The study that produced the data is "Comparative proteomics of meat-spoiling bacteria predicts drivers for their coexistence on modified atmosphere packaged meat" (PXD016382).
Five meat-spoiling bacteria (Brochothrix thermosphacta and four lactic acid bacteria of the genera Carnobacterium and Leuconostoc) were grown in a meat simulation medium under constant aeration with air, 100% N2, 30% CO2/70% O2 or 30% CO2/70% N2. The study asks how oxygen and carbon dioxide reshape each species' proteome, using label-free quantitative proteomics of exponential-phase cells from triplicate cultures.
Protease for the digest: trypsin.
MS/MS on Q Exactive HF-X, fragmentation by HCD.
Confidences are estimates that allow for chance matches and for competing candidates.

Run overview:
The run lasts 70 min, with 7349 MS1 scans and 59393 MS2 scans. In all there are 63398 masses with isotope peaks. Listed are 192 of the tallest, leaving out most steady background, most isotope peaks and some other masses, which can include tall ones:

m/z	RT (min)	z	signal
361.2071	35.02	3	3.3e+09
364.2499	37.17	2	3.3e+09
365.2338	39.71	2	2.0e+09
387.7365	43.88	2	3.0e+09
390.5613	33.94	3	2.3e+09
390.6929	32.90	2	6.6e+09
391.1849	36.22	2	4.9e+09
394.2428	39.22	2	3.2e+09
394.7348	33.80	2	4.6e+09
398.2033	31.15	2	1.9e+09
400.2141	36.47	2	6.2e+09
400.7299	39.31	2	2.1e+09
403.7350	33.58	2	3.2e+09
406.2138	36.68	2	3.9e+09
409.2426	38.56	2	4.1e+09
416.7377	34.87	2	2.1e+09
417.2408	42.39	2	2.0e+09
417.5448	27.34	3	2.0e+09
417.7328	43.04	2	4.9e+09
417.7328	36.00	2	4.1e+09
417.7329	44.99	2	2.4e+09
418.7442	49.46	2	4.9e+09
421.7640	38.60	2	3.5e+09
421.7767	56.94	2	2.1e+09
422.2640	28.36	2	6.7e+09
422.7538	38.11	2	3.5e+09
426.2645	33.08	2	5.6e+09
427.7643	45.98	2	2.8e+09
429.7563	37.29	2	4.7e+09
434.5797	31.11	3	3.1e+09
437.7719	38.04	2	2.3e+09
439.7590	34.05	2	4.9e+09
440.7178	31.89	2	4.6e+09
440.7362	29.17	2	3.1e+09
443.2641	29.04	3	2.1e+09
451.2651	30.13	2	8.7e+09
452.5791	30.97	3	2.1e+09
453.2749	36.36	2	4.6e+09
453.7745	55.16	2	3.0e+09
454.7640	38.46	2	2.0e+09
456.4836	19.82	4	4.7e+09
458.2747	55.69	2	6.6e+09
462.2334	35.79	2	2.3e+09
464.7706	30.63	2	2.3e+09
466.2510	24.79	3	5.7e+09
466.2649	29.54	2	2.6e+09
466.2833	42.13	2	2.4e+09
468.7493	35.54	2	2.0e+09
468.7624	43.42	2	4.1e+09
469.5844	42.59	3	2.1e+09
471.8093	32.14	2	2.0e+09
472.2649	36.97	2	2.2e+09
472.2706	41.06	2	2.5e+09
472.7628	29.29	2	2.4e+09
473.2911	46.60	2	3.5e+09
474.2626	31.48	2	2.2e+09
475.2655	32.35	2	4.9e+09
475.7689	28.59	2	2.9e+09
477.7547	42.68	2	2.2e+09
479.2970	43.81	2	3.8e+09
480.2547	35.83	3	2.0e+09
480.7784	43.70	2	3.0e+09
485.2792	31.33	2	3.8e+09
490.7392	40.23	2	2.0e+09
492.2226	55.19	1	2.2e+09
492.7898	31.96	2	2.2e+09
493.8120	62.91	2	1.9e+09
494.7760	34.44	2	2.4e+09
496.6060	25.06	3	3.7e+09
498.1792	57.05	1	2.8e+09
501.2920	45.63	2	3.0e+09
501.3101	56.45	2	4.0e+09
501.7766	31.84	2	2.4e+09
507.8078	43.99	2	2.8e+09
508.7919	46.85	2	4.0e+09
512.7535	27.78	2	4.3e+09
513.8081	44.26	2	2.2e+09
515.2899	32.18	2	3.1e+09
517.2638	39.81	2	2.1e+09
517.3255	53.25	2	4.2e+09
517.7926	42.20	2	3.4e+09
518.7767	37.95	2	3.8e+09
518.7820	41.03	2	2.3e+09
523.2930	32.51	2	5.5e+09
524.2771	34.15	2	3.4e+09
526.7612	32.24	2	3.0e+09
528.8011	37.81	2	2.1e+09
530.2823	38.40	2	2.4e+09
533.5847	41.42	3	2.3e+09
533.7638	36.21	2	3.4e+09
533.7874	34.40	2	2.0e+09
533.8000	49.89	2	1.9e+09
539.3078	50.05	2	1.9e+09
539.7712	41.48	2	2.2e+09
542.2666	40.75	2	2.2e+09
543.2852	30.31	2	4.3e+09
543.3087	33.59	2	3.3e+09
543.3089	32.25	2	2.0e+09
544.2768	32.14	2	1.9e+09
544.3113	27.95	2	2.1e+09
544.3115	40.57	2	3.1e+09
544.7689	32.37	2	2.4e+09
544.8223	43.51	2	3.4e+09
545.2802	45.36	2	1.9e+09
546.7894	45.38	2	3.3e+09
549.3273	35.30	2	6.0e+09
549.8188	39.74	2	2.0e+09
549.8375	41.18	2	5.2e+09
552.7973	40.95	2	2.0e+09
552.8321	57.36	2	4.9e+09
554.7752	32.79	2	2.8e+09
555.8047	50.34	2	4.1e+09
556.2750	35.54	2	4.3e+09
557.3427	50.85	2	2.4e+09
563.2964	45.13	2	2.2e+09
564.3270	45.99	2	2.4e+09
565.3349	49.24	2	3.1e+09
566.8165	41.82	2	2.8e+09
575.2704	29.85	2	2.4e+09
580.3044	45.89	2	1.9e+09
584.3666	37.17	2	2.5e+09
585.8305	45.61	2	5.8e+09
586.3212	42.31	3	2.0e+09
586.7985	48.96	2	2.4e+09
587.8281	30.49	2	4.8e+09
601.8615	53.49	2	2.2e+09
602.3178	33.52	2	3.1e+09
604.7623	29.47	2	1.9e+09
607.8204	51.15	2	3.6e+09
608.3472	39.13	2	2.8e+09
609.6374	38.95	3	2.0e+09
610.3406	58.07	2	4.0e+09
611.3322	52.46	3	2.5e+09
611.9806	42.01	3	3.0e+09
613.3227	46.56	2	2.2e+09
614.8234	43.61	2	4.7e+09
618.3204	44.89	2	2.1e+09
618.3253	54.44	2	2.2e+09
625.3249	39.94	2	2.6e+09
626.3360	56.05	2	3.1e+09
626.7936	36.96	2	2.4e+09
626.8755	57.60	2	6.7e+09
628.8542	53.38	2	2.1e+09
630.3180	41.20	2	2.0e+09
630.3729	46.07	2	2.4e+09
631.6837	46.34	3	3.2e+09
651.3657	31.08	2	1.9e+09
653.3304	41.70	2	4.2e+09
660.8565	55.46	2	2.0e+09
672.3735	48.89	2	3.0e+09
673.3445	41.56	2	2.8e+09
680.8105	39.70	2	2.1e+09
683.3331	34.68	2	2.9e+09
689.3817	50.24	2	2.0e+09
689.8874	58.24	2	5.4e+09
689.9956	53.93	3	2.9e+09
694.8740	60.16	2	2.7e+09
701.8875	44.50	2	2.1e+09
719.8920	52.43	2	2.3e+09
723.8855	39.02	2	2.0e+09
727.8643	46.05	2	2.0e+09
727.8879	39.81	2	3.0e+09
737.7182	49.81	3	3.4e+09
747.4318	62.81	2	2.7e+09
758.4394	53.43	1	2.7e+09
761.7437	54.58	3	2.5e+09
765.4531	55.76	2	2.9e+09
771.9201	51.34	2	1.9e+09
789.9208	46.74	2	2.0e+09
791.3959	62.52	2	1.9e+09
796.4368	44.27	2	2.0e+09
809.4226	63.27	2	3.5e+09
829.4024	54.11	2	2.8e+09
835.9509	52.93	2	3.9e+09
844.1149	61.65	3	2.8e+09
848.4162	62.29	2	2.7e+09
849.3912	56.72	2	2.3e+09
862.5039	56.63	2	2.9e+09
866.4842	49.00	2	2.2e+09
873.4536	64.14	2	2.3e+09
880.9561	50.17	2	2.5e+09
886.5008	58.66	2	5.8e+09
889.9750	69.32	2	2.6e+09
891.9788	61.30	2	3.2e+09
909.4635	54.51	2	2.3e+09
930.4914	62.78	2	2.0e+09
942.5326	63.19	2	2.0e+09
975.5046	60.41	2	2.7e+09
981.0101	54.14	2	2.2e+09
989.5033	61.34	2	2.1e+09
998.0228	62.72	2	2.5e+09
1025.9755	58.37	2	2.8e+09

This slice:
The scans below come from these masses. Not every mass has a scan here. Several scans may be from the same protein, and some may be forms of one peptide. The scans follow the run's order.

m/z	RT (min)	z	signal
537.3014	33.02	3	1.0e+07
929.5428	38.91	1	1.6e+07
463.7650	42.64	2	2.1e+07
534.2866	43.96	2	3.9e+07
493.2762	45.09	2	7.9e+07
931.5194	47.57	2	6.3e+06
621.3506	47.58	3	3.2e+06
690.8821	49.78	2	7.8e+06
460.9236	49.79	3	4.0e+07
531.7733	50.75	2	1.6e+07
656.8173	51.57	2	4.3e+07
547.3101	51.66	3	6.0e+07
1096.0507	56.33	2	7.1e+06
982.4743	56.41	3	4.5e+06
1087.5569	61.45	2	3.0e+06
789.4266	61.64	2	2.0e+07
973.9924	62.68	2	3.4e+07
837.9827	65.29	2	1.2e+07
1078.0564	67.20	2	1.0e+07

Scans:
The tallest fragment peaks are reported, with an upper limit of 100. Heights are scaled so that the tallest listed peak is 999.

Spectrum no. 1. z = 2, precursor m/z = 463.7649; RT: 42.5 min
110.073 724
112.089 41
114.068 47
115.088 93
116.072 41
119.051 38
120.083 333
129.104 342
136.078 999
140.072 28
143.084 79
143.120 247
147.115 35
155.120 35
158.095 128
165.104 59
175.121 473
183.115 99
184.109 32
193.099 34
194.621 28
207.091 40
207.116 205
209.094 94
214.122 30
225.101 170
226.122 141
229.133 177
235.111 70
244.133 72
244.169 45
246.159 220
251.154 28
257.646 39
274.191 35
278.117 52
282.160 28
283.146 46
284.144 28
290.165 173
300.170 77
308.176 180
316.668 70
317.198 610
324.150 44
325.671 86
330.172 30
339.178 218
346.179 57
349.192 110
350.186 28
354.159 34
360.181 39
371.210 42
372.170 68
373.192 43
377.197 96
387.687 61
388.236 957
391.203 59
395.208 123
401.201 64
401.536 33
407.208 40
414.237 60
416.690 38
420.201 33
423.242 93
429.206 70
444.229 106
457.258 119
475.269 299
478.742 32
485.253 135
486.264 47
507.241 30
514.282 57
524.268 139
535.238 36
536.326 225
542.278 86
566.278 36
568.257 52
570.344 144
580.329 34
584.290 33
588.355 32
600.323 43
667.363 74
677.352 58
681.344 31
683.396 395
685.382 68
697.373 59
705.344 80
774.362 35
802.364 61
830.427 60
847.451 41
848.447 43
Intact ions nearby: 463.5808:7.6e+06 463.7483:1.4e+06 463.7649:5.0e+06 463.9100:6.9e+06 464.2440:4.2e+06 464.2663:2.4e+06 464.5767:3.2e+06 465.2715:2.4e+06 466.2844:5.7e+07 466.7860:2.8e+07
ID: DKFLTFR [90%]
Protein: Phosphoenolpyruvate carboxylase (ppcA, A0A9Q3SVW7)
Labelled peaks: 112.09 -> immonium R-NH3, 120.08 -> immonium F, 158.10 -> y1-NH3, 175.12 -> y1, 226.12 -> b2-H2O, 244.13 -> b2, 373.19 -> b3-H2O, 391.20 -> b3, 423.24 -> y3, 536.33 -> y4, 683.40 -> y5

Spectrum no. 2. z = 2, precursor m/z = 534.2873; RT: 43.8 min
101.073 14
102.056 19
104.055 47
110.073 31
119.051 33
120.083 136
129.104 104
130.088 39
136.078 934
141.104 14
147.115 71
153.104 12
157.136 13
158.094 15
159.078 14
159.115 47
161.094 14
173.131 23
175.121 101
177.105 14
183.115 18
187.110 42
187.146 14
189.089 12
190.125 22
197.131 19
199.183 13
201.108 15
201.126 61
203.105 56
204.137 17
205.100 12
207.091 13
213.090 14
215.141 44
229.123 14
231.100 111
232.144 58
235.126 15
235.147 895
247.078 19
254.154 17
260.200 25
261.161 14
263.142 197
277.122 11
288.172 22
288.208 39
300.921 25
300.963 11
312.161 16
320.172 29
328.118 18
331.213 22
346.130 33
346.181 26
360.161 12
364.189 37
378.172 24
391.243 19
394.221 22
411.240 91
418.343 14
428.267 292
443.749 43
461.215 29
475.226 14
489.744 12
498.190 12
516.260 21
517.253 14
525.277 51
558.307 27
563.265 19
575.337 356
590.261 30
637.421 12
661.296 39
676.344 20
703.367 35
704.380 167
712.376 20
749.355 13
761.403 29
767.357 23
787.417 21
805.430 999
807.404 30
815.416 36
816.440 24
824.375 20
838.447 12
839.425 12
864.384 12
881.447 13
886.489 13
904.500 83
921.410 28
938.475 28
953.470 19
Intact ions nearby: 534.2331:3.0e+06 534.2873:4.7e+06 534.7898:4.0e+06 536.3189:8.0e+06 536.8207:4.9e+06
ID: YVTEFPGVR [99%]
Protein: Phosphoenolpyruvate carboxylase (ppcA, A0A9Q3SVW7)
Labelled peaks: 102.06 -> immonium E, 120.08 -> immonium F, 136.08 -> immonium Y, 158.09 -> y1-NH3, 173.13 -> int(VT-CO), 175.12 -> y1, 183.12 -> int(VT-H2O), 201.13 -> int(VT), 203.11 -> int(TE-CO), 213.09 -> int(TE-H2O), 231.10 -> int(TE), 235.15 -> a2, 254.15 -> int(PGV), 263.14 -> b2, 277.12 -> int(EF), 288.17 -> y5^2, 331.21 -> y3, 346.18 -> b3-H2O, 360.16 -> int(TEF-H2O), 364.19 -> b3, 378.17 -> int(TEF), 411.24 -> y4-NH3, 428.27 -> y4, 443.75 -> y8-H2O^2, 475.23 -> b4-H2O, 525.28 -> precursor-H2O^2, 558.31 -> y5-NH3, 575.34 -> y5, 704.38 -> y6, 787.42 -> y7-H2O, 805.43 -> y7, 886.49 -> y8-H2O, 904.50 -> y8

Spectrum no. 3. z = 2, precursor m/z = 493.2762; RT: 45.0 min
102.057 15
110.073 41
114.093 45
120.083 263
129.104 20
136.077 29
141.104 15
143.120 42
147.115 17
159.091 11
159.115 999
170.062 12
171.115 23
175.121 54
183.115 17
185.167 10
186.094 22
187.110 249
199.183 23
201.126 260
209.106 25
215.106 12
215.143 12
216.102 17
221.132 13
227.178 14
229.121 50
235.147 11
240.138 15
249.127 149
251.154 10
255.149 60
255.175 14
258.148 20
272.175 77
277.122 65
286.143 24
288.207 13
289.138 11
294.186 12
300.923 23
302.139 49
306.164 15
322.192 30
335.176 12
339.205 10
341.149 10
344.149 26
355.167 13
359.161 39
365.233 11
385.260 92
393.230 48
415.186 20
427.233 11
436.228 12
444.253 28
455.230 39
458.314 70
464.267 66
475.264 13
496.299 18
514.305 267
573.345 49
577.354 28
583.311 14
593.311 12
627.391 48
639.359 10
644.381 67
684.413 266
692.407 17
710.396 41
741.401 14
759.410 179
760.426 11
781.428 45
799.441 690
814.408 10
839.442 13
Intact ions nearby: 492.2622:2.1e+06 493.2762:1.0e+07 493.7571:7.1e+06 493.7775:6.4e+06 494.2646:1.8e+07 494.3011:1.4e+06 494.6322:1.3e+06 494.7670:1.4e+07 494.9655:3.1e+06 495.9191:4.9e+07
ID: SVDGIELPR [99%]
Protein: Phosphoenolpyruvate carboxylase (ppcA, A0A9Q3SVW7)
Labelled peaks: 102.06 -> immonium E, 143.12 -> int(GI-CO), 159.12 -> a2, 171.12 -> int(GI), 175.12 -> y1, 187.11 -> b2, 215.11 -> int(VD), 255.15 -> y2-NH3, 272.18 -> y2, 286.14 -> int(DGI), 302.14 -> b3, 341.15 -> b4-H2O, 359.16 -> b4, 385.26 -> y3, 415.19 -> int(DGIE), 496.30 -> y4-H2O, 514.31 -> y4, 627.39 -> y5, 684.41 -> y6, 781.43 -> y7-H2O, 799.44 -> y7

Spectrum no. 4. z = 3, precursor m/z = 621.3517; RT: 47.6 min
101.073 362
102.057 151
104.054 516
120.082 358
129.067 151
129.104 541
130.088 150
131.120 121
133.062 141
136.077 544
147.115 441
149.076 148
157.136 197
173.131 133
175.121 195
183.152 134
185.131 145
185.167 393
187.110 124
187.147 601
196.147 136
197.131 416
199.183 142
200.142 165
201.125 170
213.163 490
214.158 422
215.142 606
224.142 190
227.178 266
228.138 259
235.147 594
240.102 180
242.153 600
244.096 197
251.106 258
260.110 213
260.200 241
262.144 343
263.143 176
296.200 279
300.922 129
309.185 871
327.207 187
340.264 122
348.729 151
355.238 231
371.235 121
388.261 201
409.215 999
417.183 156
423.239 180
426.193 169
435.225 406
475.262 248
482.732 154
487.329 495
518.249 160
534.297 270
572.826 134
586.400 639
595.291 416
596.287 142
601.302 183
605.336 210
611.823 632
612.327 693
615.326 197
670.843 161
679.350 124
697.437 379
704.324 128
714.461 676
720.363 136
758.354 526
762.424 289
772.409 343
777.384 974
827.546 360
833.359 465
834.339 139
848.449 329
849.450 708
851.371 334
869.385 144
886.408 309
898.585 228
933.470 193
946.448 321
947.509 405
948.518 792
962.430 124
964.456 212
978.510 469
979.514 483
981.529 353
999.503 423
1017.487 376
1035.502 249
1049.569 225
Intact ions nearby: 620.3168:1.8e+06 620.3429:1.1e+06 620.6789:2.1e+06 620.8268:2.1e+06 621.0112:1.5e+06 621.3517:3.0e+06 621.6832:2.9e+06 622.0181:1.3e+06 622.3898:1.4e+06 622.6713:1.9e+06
ID: EQQQHAEIALQVVQIK [99%]
Protein: Phosphoenolpyruvate carboxylase (ppcA, A0A9Q3SVW7)
Labelled peaks: 101.07 -> immonium Q, 102.06 -> a1, 129.10 -> y1-H2O, 130.09 -> y1-NH3, 147.12 -> y1, 240.10 -> b2-H2O, 260.20 -> y2, 327.21 -> int(QVV), 371.24 -> y3-NH3, 388.26 -> y3, 417.18 -> b7-H2O^2, 426.19 -> b7^2, 482.73 -> b8^2, 487.33 -> y4, 518.25 -> b9^2, 586.40 -> y5, 679.35 -> b12-H2O^2, 697.44 -> y6-NH3, 704.32 -> b6-H2O, 714.46 -> y6, 827.55 -> y7, 833.36 -> b7-H2O, 834.34 -> b7-NH3, 851.37 -> b7, 898.59 -> y8, 946.45 -> b8-H2O, 964.46 -> b8, 1017.49 -> b9-H2O, 1035.50 -> b9

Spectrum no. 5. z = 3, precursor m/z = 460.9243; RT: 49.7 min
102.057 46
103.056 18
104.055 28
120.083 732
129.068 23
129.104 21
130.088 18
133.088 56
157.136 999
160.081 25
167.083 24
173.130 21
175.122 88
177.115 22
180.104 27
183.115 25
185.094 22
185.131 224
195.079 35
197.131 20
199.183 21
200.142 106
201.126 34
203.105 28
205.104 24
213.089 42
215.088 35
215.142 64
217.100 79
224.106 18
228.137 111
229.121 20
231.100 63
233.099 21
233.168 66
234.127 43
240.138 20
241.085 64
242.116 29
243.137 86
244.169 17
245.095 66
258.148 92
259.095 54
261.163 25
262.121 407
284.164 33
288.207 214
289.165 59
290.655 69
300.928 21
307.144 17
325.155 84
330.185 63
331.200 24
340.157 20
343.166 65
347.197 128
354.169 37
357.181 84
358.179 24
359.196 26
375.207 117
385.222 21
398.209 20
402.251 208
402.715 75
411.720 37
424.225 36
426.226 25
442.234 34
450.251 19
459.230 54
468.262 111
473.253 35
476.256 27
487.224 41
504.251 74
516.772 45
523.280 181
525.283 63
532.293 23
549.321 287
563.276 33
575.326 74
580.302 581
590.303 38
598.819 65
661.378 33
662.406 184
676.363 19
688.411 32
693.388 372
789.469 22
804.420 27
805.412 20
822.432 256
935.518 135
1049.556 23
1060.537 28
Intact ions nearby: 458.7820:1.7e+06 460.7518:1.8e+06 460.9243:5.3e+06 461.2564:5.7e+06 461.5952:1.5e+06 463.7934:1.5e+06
ID: AIFNLEIGPHNR [99%]
Protein: Phosphoenolpyruvate carboxylase (ppcA, A0A9Q3SVW7)
Labelled peaks: 102.06 -> immonium E, 120.08 -> immonium F, 157.14 -> a2, 175.12 -> y1, 185.13 -> b2, 200.14 -> int(NL-CO), 205.10 -> y3-NH3^2, 215.14 -> int(LE-CO), 228.14 -> int(NL), 233.17 -> int(IF-CO), 234.13 -> int(FN-CO), 243.14 -> int(LE), 261.16 -> int(IF), 262.12 -> int(FN), 289.17 -> y2, 290.66 -> y5^2, 347.20 -> y6^2, 357.18 -> int(NLE), 375.21 -> int(IFN), 402.72 -> y7-H2O^2, 411.72 -> y7^2, 426.23 -> y3, 468.26 -> y8^2, 504.25 -> int(FNLE), 516.77 -> y9-NH3^2, 523.28 -> y4, 525.28 -> y9^2, 563.28 -> y5-NH3, 580.30 -> y5, 590.30 -> y10-NH3^2, 598.82 -> y10^2, 676.36 -> y6-NH3, 693.39 -> y6, 804.42 -> y7-H2O, 805.41 -> y7-NH3, 822.43 -> y7, 935.52 -> y8, 1049.56 -> y9

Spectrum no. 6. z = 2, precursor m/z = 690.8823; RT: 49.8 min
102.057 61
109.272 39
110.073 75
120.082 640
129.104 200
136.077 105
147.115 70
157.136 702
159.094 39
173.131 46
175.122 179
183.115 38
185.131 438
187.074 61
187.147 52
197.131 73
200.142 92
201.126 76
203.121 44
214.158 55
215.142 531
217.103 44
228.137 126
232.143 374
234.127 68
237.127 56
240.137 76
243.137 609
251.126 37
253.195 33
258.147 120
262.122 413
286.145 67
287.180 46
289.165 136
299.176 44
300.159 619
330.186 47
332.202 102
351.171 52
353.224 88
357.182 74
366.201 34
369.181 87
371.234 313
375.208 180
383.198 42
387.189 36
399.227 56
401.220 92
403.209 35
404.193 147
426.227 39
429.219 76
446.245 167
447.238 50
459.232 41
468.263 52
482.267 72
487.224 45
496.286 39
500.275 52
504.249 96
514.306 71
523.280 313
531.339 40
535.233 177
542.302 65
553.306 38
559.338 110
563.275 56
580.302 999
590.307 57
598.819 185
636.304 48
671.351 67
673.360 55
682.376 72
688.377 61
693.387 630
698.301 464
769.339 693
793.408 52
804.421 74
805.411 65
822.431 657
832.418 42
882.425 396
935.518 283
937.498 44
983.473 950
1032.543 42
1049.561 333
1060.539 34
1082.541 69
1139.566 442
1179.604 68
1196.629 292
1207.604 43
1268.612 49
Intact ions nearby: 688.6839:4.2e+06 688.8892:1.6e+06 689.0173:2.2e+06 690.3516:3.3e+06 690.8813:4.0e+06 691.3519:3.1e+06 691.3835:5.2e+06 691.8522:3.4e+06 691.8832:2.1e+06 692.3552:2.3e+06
Same neutral mass as scan 5, at another charge and at about the same time. Recurring here: scan 5's y4, y5, y6, y7, y8, y8^2, y9 and y10^2.
ID: AIFNLEIGPHNR [99%]
Protein: Phosphoenolpyruvate carboxylase (ppcA, A0A9Q3SVW7)
Labelled peaks: 102.06 -> immonium E, 110.07 -> immonium H, 120.08 -> immonium F, 157.14 -> a2, 175.12 -> y1, 185.13 -> b2, 200.14 -> int(NL-CO), 228.14 -> int(NL), 234.13 -> int(FN-CO), 262.12 -> int(FN), 289.17 -> y2, 332.20 -> b3, 357.18 -> int(NLE), 375.21 -> int(IFN), 403.21 -> y7-NH3^2, 426.23 -> y3, 429.22 -> b4-NH3, 446.25 -> b4, 468.26 -> y8^2, 504.25 -> int(FNLE), 523.28 -> y4, 542.30 -> b5-NH3, 563.28 -> y5-NH3, 580.30 -> y5, 590.31 -> y10-NH3^2, 598.82 -> y10^2, 671.35 -> b6-NH3, 688.38 -> b6, 693.39 -> y6, 804.42 -> y7-H2O, 805.41 -> y7-NH3, 822.43 -> y7, 935.52 -> y8, 1032.54 -> y9-NH3, 1049.56 -> y9, 1179.60 -> y10-NH3, 1196.63 -> y10
Looks chimeric with: LEGVTLAYMGDGR (2+), giving 232.14 -> y2, 243.14 -> b2, 300.16 -> b3, 399.23 -> b4, 404.19 -> y4, 500.28 -> b5, 535.23 -> y5, 698.30 -> y6, 769.34 -> y7, 882.43 -> y8, 983.47 -> y9, 1082.54 -> y10, 1139.57 -> y11, 1268.61 -> y12

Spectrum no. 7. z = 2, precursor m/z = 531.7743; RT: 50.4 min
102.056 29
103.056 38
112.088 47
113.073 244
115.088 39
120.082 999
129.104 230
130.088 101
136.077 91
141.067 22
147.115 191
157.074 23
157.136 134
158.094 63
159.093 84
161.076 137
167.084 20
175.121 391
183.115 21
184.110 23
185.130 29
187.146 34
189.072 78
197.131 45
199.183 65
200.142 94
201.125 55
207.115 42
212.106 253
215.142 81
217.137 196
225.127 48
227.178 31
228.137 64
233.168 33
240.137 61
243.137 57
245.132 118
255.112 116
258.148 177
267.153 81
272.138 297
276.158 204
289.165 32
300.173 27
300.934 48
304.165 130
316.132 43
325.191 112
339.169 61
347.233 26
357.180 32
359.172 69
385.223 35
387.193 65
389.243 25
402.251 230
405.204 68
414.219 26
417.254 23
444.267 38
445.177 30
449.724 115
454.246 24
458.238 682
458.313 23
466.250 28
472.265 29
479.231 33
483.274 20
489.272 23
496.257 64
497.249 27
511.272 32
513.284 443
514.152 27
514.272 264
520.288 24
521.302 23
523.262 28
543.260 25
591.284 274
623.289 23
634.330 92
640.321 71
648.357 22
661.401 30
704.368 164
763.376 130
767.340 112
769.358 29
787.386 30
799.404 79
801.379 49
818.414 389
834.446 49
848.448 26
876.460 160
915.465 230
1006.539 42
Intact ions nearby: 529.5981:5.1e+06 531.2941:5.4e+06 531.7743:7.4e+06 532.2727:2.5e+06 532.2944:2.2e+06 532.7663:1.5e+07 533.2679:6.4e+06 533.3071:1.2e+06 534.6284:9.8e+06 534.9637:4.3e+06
ID: FPNIWEEK [99%]
Protein: Phosphoenolpyruvate carboxylase (ppcA, A0A9Q3SVW7)
Labelled peaks: 102.06 -> immonium E, 120.08 -> immonium F, 129.10 -> y1-H2O, 130.09 -> y1-NH3, 147.12 -> y1, 159.09 -> immonium W, 184.11 -> int(PN-CO), 200.14 -> int(NI-CO), 212.11 -> int(PN), 217.14 -> a2, 228.14 -> int(NI), 245.13 -> b2, 258.15 -> y2-H2O, 276.16 -> y2, 300.17 -> int(IW), 316.13 -> int(WE), 325.19 -> int(PNI), 359.17 -> b3, 387.19 -> y3-H2O, 405.20 -> y3, 414.22 -> int(NIW), 444.27 -> a4, 445.18 -> int(WEE), 449.72 -> y7-NH3^2, 454.25 -> b4-H2O, 458.24 -> y7^2, 472.27 -> b4, 511.27 -> int(PNIW), 523.26 -> precursor-NH3^2, 543.26 -> int(NIWE), 591.28 -> y4, 704.37 -> y5, 769.36 -> int(PNIWEE), 787.39 -> b6, 801.38 -> y6-NH3, 818.41 -> y6, 915.47 -> y7
Looks chimeric with: GMLENMLEK (2+), giving 189.07 -> b2, 389.24 -> y3, 520.29 -> y4, 634.33 -> y5, 763.38 -> y6, 876.46 -> y7

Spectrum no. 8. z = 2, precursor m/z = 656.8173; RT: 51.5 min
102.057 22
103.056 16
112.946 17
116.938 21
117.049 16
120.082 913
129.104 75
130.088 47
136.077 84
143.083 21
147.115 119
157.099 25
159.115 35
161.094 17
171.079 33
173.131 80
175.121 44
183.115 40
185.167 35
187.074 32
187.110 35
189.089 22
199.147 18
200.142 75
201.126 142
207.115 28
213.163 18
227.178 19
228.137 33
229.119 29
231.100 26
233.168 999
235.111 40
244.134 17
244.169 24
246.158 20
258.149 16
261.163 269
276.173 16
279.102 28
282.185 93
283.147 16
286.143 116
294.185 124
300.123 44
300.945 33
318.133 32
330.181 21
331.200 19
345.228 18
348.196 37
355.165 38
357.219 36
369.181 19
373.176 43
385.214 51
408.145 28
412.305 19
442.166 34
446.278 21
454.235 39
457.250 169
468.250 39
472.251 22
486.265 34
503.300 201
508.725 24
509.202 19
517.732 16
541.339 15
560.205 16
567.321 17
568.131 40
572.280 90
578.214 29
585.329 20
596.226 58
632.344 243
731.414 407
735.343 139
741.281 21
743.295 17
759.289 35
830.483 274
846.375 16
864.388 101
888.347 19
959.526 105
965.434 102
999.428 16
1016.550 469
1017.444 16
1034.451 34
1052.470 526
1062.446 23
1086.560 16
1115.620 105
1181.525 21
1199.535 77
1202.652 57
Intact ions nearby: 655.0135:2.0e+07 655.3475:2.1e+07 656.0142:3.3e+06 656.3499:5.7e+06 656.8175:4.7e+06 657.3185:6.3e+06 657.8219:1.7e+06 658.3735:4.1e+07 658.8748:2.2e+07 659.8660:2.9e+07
ID: LFSTEYDYFK [99%]
Protein: Phosphoenolpyruvate carboxylase (ppcA, A0A9Q3SVW7)
Labelled peaks: 102.06 -> immonium E, 120.08 -> immonium F, 129.10 -> y1-H2O, 130.09 -> y1-NH3, 136.08 -> immonium Y, 147.12 -> y1, 161.09 -> int(ST-CO), 171.08 -> int(ST-H2O), 189.09 -> int(ST), 207.12 -> int(FS-CO), 231.10 -> int(TE), 233.17 -> a2, 235.11 -> int(FS), 261.16 -> b2, 276.17 -> y2-H2O, 279.10 -> int(YD), 294.19 -> y2, 300.12 -> int(STE-H2O), 318.13 -> int(STE), 330.18 -> b3-H2O, 348.20 -> b3, 408.15 -> int(EYD), 442.17 -> int(YDY), 457.25 -> y3, 517.73 -> y8-H2O^2, 572.28 -> y4, 735.34 -> y5, 846.38 -> y6-H2O, 864.39 -> y6, 965.43 -> y7, 1034.45 -> y8-H2O, 1052.47 -> y8, 1181.53 -> y9-H2O, 1199.54 -> y9

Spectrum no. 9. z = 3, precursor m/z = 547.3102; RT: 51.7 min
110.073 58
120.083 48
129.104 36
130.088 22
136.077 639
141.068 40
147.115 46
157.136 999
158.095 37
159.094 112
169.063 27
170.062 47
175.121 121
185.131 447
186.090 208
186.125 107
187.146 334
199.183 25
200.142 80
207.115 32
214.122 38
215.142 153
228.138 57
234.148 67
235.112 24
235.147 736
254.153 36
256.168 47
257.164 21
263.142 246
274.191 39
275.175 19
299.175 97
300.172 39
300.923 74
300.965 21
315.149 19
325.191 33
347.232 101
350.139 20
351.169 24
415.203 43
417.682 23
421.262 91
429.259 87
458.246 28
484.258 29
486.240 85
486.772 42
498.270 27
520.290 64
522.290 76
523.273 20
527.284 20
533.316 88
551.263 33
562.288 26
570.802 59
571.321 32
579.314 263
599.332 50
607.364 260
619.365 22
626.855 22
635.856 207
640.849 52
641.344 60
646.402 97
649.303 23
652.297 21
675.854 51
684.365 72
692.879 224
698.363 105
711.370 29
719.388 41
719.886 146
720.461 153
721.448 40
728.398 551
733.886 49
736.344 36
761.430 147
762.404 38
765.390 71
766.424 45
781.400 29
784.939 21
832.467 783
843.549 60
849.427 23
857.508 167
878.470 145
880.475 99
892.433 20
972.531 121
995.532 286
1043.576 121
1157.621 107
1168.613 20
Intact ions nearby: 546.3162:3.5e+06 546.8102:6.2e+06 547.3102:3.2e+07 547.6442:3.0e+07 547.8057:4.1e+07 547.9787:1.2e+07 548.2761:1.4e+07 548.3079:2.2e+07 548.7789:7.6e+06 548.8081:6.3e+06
ID: ALANLNADHLSVFVR [99%]
Protein: Phosphoenolpyruvate carboxylase (ppcA, A0A9Q3SVW7)
Labelled peaks: 110.07 -> immonium H, 120.08 -> immonium F, 157.14 -> a2, 158.10 -> y1-NH3, 175.12 -> y1, 185.13 -> b2, 186.09 -> int(AN), 200.14 -> int(NL-CO), 228.14 -> int(NL), 256.17 -> b3, 257.16 -> y2-NH3, 274.19 -> y2, 299.18 -> int(LAN), 421.26 -> y3, 429.26 -> y7^2, 486.77 -> y8^2, 522.29 -> y9^2, 570.80 -> y10-NH3^2, 579.31 -> y10^2, 607.36 -> y5, 626.86 -> y11-H2O^2, 635.86 -> y11^2, 684.37 -> y12-NH3^2, 692.88 -> y12^2, 719.39 -> y13-H2O^2, 719.89 -> y13-NH3^2, 728.40 -> y13^2, 784.94 -> y14^2, 857.51 -> y7, 972.53 -> y8, 1043.58 -> y9, 1157.62 -> y10
Looks chimeric with: VYADLWLSK (2+), giving 147.12 -> y1, 234.15 -> y2, 263.14 -> b2, 347.23 -> y3, 533.32 -> y4, 646.40 -> y5, 761.43 -> y6, 832.47 -> y7, 995.53 -> y8

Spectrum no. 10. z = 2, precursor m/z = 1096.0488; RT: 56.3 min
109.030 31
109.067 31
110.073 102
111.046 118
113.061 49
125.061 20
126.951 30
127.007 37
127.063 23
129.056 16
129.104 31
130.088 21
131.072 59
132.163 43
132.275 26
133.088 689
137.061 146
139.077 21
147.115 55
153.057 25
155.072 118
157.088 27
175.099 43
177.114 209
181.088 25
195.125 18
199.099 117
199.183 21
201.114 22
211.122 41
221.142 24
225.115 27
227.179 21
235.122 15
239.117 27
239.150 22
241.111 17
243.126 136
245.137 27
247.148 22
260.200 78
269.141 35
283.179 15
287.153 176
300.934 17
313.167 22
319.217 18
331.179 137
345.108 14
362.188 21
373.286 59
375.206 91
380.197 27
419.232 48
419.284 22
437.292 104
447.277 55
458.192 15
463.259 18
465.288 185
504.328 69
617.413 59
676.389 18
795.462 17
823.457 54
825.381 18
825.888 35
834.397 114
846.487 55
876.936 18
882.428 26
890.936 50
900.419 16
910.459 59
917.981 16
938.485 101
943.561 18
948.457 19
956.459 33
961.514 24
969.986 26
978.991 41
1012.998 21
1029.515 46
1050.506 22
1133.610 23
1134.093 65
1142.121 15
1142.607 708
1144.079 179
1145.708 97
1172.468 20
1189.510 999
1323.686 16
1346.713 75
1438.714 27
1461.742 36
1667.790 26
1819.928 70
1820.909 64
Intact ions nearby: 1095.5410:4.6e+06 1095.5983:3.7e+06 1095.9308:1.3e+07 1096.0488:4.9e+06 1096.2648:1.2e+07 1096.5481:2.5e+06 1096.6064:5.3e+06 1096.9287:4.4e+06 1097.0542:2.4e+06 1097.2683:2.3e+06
ID: unidentified

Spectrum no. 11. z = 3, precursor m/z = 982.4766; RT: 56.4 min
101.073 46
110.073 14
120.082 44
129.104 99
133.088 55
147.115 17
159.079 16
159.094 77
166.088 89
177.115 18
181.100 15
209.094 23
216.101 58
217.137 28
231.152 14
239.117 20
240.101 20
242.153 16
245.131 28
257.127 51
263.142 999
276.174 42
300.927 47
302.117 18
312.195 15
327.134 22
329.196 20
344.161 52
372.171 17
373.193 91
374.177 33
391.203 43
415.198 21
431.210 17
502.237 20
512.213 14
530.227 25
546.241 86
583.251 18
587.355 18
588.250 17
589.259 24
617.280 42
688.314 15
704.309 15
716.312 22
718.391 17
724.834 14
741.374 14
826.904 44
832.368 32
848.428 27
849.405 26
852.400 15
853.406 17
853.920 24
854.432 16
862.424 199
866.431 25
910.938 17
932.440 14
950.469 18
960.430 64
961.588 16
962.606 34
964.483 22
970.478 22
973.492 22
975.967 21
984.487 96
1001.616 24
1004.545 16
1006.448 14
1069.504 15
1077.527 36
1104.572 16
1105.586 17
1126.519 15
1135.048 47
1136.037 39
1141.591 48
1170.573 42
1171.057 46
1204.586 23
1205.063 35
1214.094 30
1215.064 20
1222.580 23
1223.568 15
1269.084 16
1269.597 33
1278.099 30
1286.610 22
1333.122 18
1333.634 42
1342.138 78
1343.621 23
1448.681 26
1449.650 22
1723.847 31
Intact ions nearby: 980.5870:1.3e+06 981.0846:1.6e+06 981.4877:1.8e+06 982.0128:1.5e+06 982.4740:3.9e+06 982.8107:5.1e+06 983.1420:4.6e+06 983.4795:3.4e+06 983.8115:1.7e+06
ID: KFPTIMGTQHPDNANAPFWDASQQPF [99%]
Protein: Phosphoenolpyruvate carboxylase (ppcA, A0A9Q3SVW7)
Labelled peaks: 101.07 -> immonium Q, 110.07 -> immonium H, 120.08 -> immonium F, 159.08 -> int(GT), 159.09 -> immonium W, 166.09 -> y1, 216.10 -> int(SQ), 245.13 -> y2-H2O, 257.13 -> int(QQ), 263.14 -> y2, 276.17 -> b2, 302.12 -> int(WD), 312.20 -> int(PTI), 327.13 -> int(PDN), 344.16 -> int(SQQ), 373.19 -> y3-H2O, 374.18 -> y3-NH3, 391.20 -> y3, 415.20 -> int(ASQQ), 431.21 -> int(PFW), 502.24 -> y4-NH3, 512.21 -> int(PDNAN), 546.24 -> int(PFWD), 583.25 -> int(PDNANA), 587.36 -> b5, 589.26 -> y5-NH3, 617.28 -> int(PFWDA), 704.31 -> int(PFWDAS), 826.90 -> b15^2, 853.92 -> b16-NH3^2, 862.42 -> b16^2, 910.94 -> b17^2, 960.43 -> y8-H2O, 975.97 -> b18-NH3^2, 984.49 -> b18^2, 1004.55 -> b9, 1077.53 -> b19^2, 1126.52 -> b20-NH3^2, 1135.05 -> b20^2, 1141.59 -> b10, 1170.57 -> b21^2, 1205.06 -> b22-H2O^2, 1214.09 -> b22^2, 1222.58 -> y10, 1269.08 -> b23-H2O^2, 1269.60 -> b23-NH3^2, 1278.10 -> b23^2, 1333.12 -> b24-H2O^2, 1333.63 -> b24-NH3^2, 1342.14 -> b24^2, 1723.85 -> b16

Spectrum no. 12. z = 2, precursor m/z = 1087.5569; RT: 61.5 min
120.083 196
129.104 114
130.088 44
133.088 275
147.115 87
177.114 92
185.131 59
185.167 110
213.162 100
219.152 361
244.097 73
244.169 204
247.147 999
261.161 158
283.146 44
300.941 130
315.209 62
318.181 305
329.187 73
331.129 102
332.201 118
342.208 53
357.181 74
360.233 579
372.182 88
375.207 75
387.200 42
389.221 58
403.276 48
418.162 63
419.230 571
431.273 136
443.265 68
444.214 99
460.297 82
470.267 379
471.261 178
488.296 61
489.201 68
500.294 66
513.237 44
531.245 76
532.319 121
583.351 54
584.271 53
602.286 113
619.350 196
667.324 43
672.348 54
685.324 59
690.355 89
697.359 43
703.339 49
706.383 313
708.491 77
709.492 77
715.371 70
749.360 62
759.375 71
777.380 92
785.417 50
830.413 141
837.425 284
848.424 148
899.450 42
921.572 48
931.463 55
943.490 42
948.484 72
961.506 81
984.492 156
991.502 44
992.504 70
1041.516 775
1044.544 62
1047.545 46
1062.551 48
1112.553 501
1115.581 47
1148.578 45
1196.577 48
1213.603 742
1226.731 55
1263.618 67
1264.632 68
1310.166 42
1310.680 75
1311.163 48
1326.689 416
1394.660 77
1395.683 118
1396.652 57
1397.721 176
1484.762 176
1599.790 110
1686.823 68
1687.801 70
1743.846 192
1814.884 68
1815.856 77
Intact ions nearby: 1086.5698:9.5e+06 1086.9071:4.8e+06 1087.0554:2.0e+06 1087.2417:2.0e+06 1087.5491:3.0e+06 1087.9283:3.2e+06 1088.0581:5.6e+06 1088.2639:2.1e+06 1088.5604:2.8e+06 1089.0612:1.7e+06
ID: VFLAGSDSALTAGFMSSITGNK [99%]
Protein: Phosphoenolpyruvate carboxylase (ppcA, A0A9Q3SVW7)
Labelled peaks: 120.08 -> immonium F, 129.10 -> y1-H2O, 130.09 -> y1-NH3, 147.12 -> y1, 185.13 -> int(LA), 219.15 -> a2, 247.15 -> b2, 261.16 -> y2, 318.18 -> y3, 329.19 -> int(LAGS), 331.13 -> int(AGSD), 332.20 -> int(FLA), 360.23 -> b3, 389.22 -> int(FLAG), 403.28 -> a4, 419.23 -> y4, 431.27 -> b4, 460.30 -> a5, 488.30 -> b5, 532.32 -> y5, 619.35 -> y6, 672.35 -> b7-H2O, 690.36 -> b7, 706.38 -> y7, 759.38 -> b8-H2O, 777.38 -> b8, 830.41 -> b9-H2O, 837.43 -> y8, 848.42 -> b9, 961.51 -> b10, 984.49 -> y9, 1041.52 -> y10, 1044.54 -> b11-H2O, 1062.55 -> b11, 1112.55 -> y11, 1115.58 -> b12-H2O, 1196.58 -> y12-NH3, 1213.60 -> y12, 1326.69 -> y13, 1397.72 -> y14, 1484.76 -> y15, 1599.79 -> y16, 1686.82 -> y17, 1743.85 -> y18, 1814.88 -> y19

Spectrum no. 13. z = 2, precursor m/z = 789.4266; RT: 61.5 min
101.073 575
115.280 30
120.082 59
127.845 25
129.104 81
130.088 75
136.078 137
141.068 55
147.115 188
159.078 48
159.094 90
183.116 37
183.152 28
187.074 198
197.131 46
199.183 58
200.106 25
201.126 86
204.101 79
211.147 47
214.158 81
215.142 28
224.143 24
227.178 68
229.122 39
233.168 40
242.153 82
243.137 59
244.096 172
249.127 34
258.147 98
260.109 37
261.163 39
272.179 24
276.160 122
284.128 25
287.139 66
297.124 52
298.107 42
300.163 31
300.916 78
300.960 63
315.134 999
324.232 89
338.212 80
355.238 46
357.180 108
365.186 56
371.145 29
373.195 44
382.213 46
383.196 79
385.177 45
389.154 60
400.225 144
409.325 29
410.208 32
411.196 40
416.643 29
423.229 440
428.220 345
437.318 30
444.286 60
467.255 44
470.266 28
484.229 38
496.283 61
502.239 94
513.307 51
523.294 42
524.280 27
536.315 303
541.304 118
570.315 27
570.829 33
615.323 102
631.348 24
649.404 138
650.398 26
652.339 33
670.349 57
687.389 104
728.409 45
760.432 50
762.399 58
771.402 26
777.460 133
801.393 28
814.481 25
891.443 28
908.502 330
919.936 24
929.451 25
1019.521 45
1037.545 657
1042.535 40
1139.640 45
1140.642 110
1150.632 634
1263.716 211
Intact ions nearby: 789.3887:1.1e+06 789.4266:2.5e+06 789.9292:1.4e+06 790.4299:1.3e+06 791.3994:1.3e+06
ID: ADQLLEMQILFEK [99%]
Protein: Phosphoenolpyruvate carboxylase (ppcA, A0A9Q3SVW7)
Labelled peaks: 101.07 -> immonium Q, 120.08 -> immonium F, 129.10 -> y1-H2O, 130.09 -> y1-NH3, 147.12 -> y1, 159.08 -> a2, 187.07 -> b2, 199.18 -> int(LL-CO), 214.16 -> int(QL-CO), 215.14 -> int(LE-CO), 227.18 -> int(LL), 233.17 -> int(LF-CO), 242.15 -> int(QL), 243.14 -> int(LE), 244.10 -> int(DQ), 258.15 -> y2-H2O, 260.11 -> int(MQ), 261.16 -> int(LF), 276.16 -> y2, 287.14 -> a3, 297.12 -> b3-H2O, 298.11 -> b3-NH3, 315.13 -> b3, 355.24 -> int(QLL), 357.18 -> int(DQL), 371.15 -> int(EMQ-H2O), 373.20 -> int(MQI), 389.15 -> int(EMQ), 400.23 -> a4, 410.21 -> b4-H2O, 411.20 -> b4-NH3, 423.23 -> y3, 428.22 -> b4, 470.27 -> int(DQLL), 502.24 -> int(LEMQ), 513.31 -> a5, 523.29 -> b5-H2O, 524.28 -> b5-NH3, 536.32 -> y4, 541.30 -> b5, 649.40 -> y5, 652.34 -> b6-H2O, 670.35 -> b6, 687.39 -> y11-H2O^2, 760.43 -> y6-NH3, 777.46 -> y6, 801.39 -> b7, 908.50 -> y7, 929.45 -> b8, 1037.55 -> y8, 1042.54 -> b9, 1150.63 -> y9, 1263.72 -> y10

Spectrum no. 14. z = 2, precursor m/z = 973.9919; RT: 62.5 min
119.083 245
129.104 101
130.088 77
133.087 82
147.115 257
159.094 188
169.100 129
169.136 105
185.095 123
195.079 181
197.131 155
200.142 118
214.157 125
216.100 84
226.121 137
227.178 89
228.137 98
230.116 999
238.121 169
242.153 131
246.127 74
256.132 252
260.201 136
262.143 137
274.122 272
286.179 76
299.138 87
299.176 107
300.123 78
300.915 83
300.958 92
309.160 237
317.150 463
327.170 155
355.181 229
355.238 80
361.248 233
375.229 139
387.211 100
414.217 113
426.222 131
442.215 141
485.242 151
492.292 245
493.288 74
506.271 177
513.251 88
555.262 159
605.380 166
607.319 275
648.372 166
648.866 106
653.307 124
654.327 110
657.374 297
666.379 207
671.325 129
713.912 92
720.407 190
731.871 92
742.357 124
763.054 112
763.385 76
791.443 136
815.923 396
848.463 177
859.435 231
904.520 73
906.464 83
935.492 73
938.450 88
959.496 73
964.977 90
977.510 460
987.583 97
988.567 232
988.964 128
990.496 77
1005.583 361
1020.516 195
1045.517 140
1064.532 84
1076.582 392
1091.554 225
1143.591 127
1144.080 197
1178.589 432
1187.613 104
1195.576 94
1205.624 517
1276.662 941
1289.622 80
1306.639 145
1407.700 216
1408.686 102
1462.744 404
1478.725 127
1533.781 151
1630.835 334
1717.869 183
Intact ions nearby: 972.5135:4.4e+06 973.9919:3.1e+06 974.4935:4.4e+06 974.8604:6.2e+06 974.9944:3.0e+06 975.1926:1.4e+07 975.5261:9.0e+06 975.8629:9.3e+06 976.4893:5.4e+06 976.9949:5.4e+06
ID: TQSPAWAEVEQDIMTLK [99%]
Protein: Phosphoenolpyruvate carboxylase (ppcA, A0A9Q3SVW7)
Labelled peaks: 129.10 -> y1-H2O, 130.09 -> y1-NH3, 147.12 -> y1, 159.09 -> immonium W, 169.10 -> int(PA), 185.10 -> int(SP), 216.10 -> int(QS), 230.12 -> b2, 238.12 -> int(SPA-H2O), 256.13 -> int(SPA), 260.20 -> y2, 299.14 -> b3-H2O, 300.12 -> b3-NH3, 317.15 -> b3, 355.18 -> int(PAW), 361.25 -> y3, 426.22 -> int(PAWA), 442.22 -> int(SPAW), 485.24 -> b5, 492.29 -> y4, 555.26 -> int(PAWAE), 605.38 -> y5, 653.31 -> b6-H2O, 671.33 -> b6, 720.41 -> y6, 731.87 -> y12^2, 742.36 -> b7, 815.92 -> y14^2, 848.46 -> y7, 859.44 -> y15^2, 959.50 -> y8-H2O, 977.51 -> y8, 1076.58 -> y9, 1187.61 -> y10-H2O, 1205.62 -> y10, 1276.66 -> y11, 1462.74 -> y12, 1533.78 -> y13, 1630.84 -> y14, 1717.87 -> y15

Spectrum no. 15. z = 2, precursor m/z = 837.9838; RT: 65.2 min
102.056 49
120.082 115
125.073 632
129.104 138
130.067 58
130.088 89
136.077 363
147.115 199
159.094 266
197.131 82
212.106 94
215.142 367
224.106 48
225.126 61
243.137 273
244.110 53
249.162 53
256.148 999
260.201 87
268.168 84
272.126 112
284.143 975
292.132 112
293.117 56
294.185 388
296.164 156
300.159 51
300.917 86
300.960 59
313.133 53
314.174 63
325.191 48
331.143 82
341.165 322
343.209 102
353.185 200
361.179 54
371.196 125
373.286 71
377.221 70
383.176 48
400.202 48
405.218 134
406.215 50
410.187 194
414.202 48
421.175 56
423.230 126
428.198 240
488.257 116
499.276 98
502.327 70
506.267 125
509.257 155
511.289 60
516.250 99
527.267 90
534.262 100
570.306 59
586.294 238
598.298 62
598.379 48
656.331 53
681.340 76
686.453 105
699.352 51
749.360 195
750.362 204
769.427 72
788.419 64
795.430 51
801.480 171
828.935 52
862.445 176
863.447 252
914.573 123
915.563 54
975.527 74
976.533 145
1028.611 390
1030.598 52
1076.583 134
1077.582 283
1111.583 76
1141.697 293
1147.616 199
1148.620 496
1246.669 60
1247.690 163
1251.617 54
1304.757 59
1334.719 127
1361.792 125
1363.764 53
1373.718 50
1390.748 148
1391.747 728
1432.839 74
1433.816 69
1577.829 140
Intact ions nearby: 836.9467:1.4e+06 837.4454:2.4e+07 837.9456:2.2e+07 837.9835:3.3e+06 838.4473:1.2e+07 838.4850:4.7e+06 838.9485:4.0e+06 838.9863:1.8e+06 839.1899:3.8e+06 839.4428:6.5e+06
ID: ELAGYINLDALEILK [99%]
Protein: Phosphoenolpyruvate carboxylase (ppcA, A0A9Q3SVW7)
Labelled peaks: 102.06 -> a1, 129.10 -> y1-H2O, 130.09 -> y1-NH3, 136.08 -> immonium Y, 147.12 -> y1, 215.14 -> a2, 225.13 -> b2-H2O, 243.14 -> b2, 260.20 -> y2, 292.13 -> int(AGY), 296.16 -> b3-H2O, 300.16 -> int(LDA), 314.17 -> b3, 353.19 -> b4-H2O, 371.20 -> b4, 373.29 -> y3, 405.22 -> int(LAGY), 414.20 -> int(NLDA), 502.33 -> y4, 506.27 -> a5, 516.25 -> b5-H2O, 534.26 -> b5, 686.45 -> y6, 801.48 -> y7, 914.57 -> y8, 1028.61 -> y9, 1141.70 -> y10, 1304.76 -> y11, 1361.79 -> y12

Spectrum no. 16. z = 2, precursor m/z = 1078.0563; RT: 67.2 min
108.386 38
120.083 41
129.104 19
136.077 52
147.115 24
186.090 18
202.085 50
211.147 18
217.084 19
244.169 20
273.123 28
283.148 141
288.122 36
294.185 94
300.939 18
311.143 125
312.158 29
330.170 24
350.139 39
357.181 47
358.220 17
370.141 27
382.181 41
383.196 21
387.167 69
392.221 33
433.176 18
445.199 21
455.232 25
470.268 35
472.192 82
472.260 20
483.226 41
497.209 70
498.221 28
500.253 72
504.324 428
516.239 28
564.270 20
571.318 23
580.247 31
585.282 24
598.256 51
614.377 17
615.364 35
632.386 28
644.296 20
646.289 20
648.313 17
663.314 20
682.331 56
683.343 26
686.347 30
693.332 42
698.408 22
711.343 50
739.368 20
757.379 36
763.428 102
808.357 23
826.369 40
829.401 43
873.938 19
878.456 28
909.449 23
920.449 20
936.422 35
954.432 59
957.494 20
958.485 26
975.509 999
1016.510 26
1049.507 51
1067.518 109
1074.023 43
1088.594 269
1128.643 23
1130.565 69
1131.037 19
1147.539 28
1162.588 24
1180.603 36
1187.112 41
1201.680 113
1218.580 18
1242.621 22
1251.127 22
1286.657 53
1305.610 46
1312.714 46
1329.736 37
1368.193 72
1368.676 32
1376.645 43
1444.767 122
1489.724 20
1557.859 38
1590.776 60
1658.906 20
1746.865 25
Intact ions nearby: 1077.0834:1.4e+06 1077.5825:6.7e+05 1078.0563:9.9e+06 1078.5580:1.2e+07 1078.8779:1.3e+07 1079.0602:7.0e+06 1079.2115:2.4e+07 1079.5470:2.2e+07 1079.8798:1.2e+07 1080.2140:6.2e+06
ID: FYADTLDQLIPDMQPIFK [99%]
Protein: Phosphoenolpyruvate carboxylase (ppcA, A0A9Q3SVW7)
Labelled peaks: 120.08 -> immonium F, 129.10 -> y1-H2O, 136.08 -> immonium Y, 147.12 -> y1, 211.15 -> int(IP), 217.08 -> int(DT), 283.15 -> a2, 288.12 -> int(ADT), 294.19 -> y2, 311.14 -> b2, 312.16 -> int(DTL-H2O), 330.17 -> int(DTL), 350.14 -> int(YAD), 357.18 -> int(LDQ), 358.22 -> int(PIF), 382.18 -> b3, 445.20 -> int(DTLD), 470.27 -> int(LDQL), 472.19 -> int(PDMQ), 497.21 -> b4, 504.32 -> y4, 580.25 -> b5-H2O, 598.26 -> b5, 632.39 -> y5, 682.33 -> int(PDMQPI), 683.34 -> a6, 693.33 -> b6-H2O, 711.34 -> b6, 763.43 -> y6, 808.36 -> b7-H2O, 826.37 -> b7, 878.46 -> y7, 936.42 -> b8-H2O, 954.43 -> b8, 957.49 -> y8-H2O, 958.49 -> y8-NH3, 975.51 -> y8, 1049.51 -> b9-H2O, 1067.52 -> b9, 1088.59 -> y9, 1162.59 -> b10-H2O, 1180.60 -> b10, 1201.68 -> y10, 1312.71 -> y11-NH3, 1329.74 -> y11, 1444.77 -> y12, 1557.86 -> y13, 1658.91 -> y14
Looks chimeric with: SNANIYAQLIDDVAGVTLASASSHDTEVSGTK (3+), giving 202.09 -> b2, 273.12 -> b3, 387.17 -> b4, 392.22 -> y4, 500.25 -> b5, 663.31 -> b6, 1147.54 -> y11, 1218.58 -> y12, 1305.61 -> y13, 1376.65 -> y14, 1489.72 -> y15, 1590.78 -> y16, 1746.87 -> y18

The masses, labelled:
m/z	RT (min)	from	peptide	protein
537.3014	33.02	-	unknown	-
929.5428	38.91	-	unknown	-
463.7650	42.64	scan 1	DKFLTFR	ppcA
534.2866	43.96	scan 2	YVTEFPGVR	ppcA
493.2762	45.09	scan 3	SVDGIELPR	ppcA
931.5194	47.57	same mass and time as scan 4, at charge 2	EQQQHAEIALQVVQIK	ppcA
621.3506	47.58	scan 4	EQQQHAEIALQVVQIK	ppcA
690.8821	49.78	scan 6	AIFNLEIGPHNR	ppcA
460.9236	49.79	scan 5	AIFNLEIGPHNR	ppcA
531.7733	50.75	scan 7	FPNIWEEK	ppcA
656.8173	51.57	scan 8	LFSTEYDYFK	ppcA
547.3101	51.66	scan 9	ALANLNADHLSVFVR	ppcA
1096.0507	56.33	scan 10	unknown	-
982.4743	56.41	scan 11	KFPTIMGTQHPDNANAPFWDASQQPF	ppcA
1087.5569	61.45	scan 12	VFLAGSDSALTAGFMSSITGNK	ppcA
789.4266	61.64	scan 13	ADQLLEMQILFEK	ppcA
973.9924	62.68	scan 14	TQSPAWAEVEQDIMTLK	ppcA
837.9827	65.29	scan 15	ELAGYINLDALEILK	ppcA
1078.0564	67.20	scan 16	FYADTLDQLIPDMQPIFK	ppcA

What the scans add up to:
- Scans 1, 2, 3, 4, 5, 6, 7, 8, 9, 11, 12, 13, 14, 15 and 16: 14 peptides of Phosphoenolpyruvate carboxylase (ppcA, A0A9Q3SVW7). These scans cover residues 5-30, 69-78, 85-99, 138-150, 208-229, 269-277, 331-348, 368-376, 399-413 and 424-483 of its 505 residues.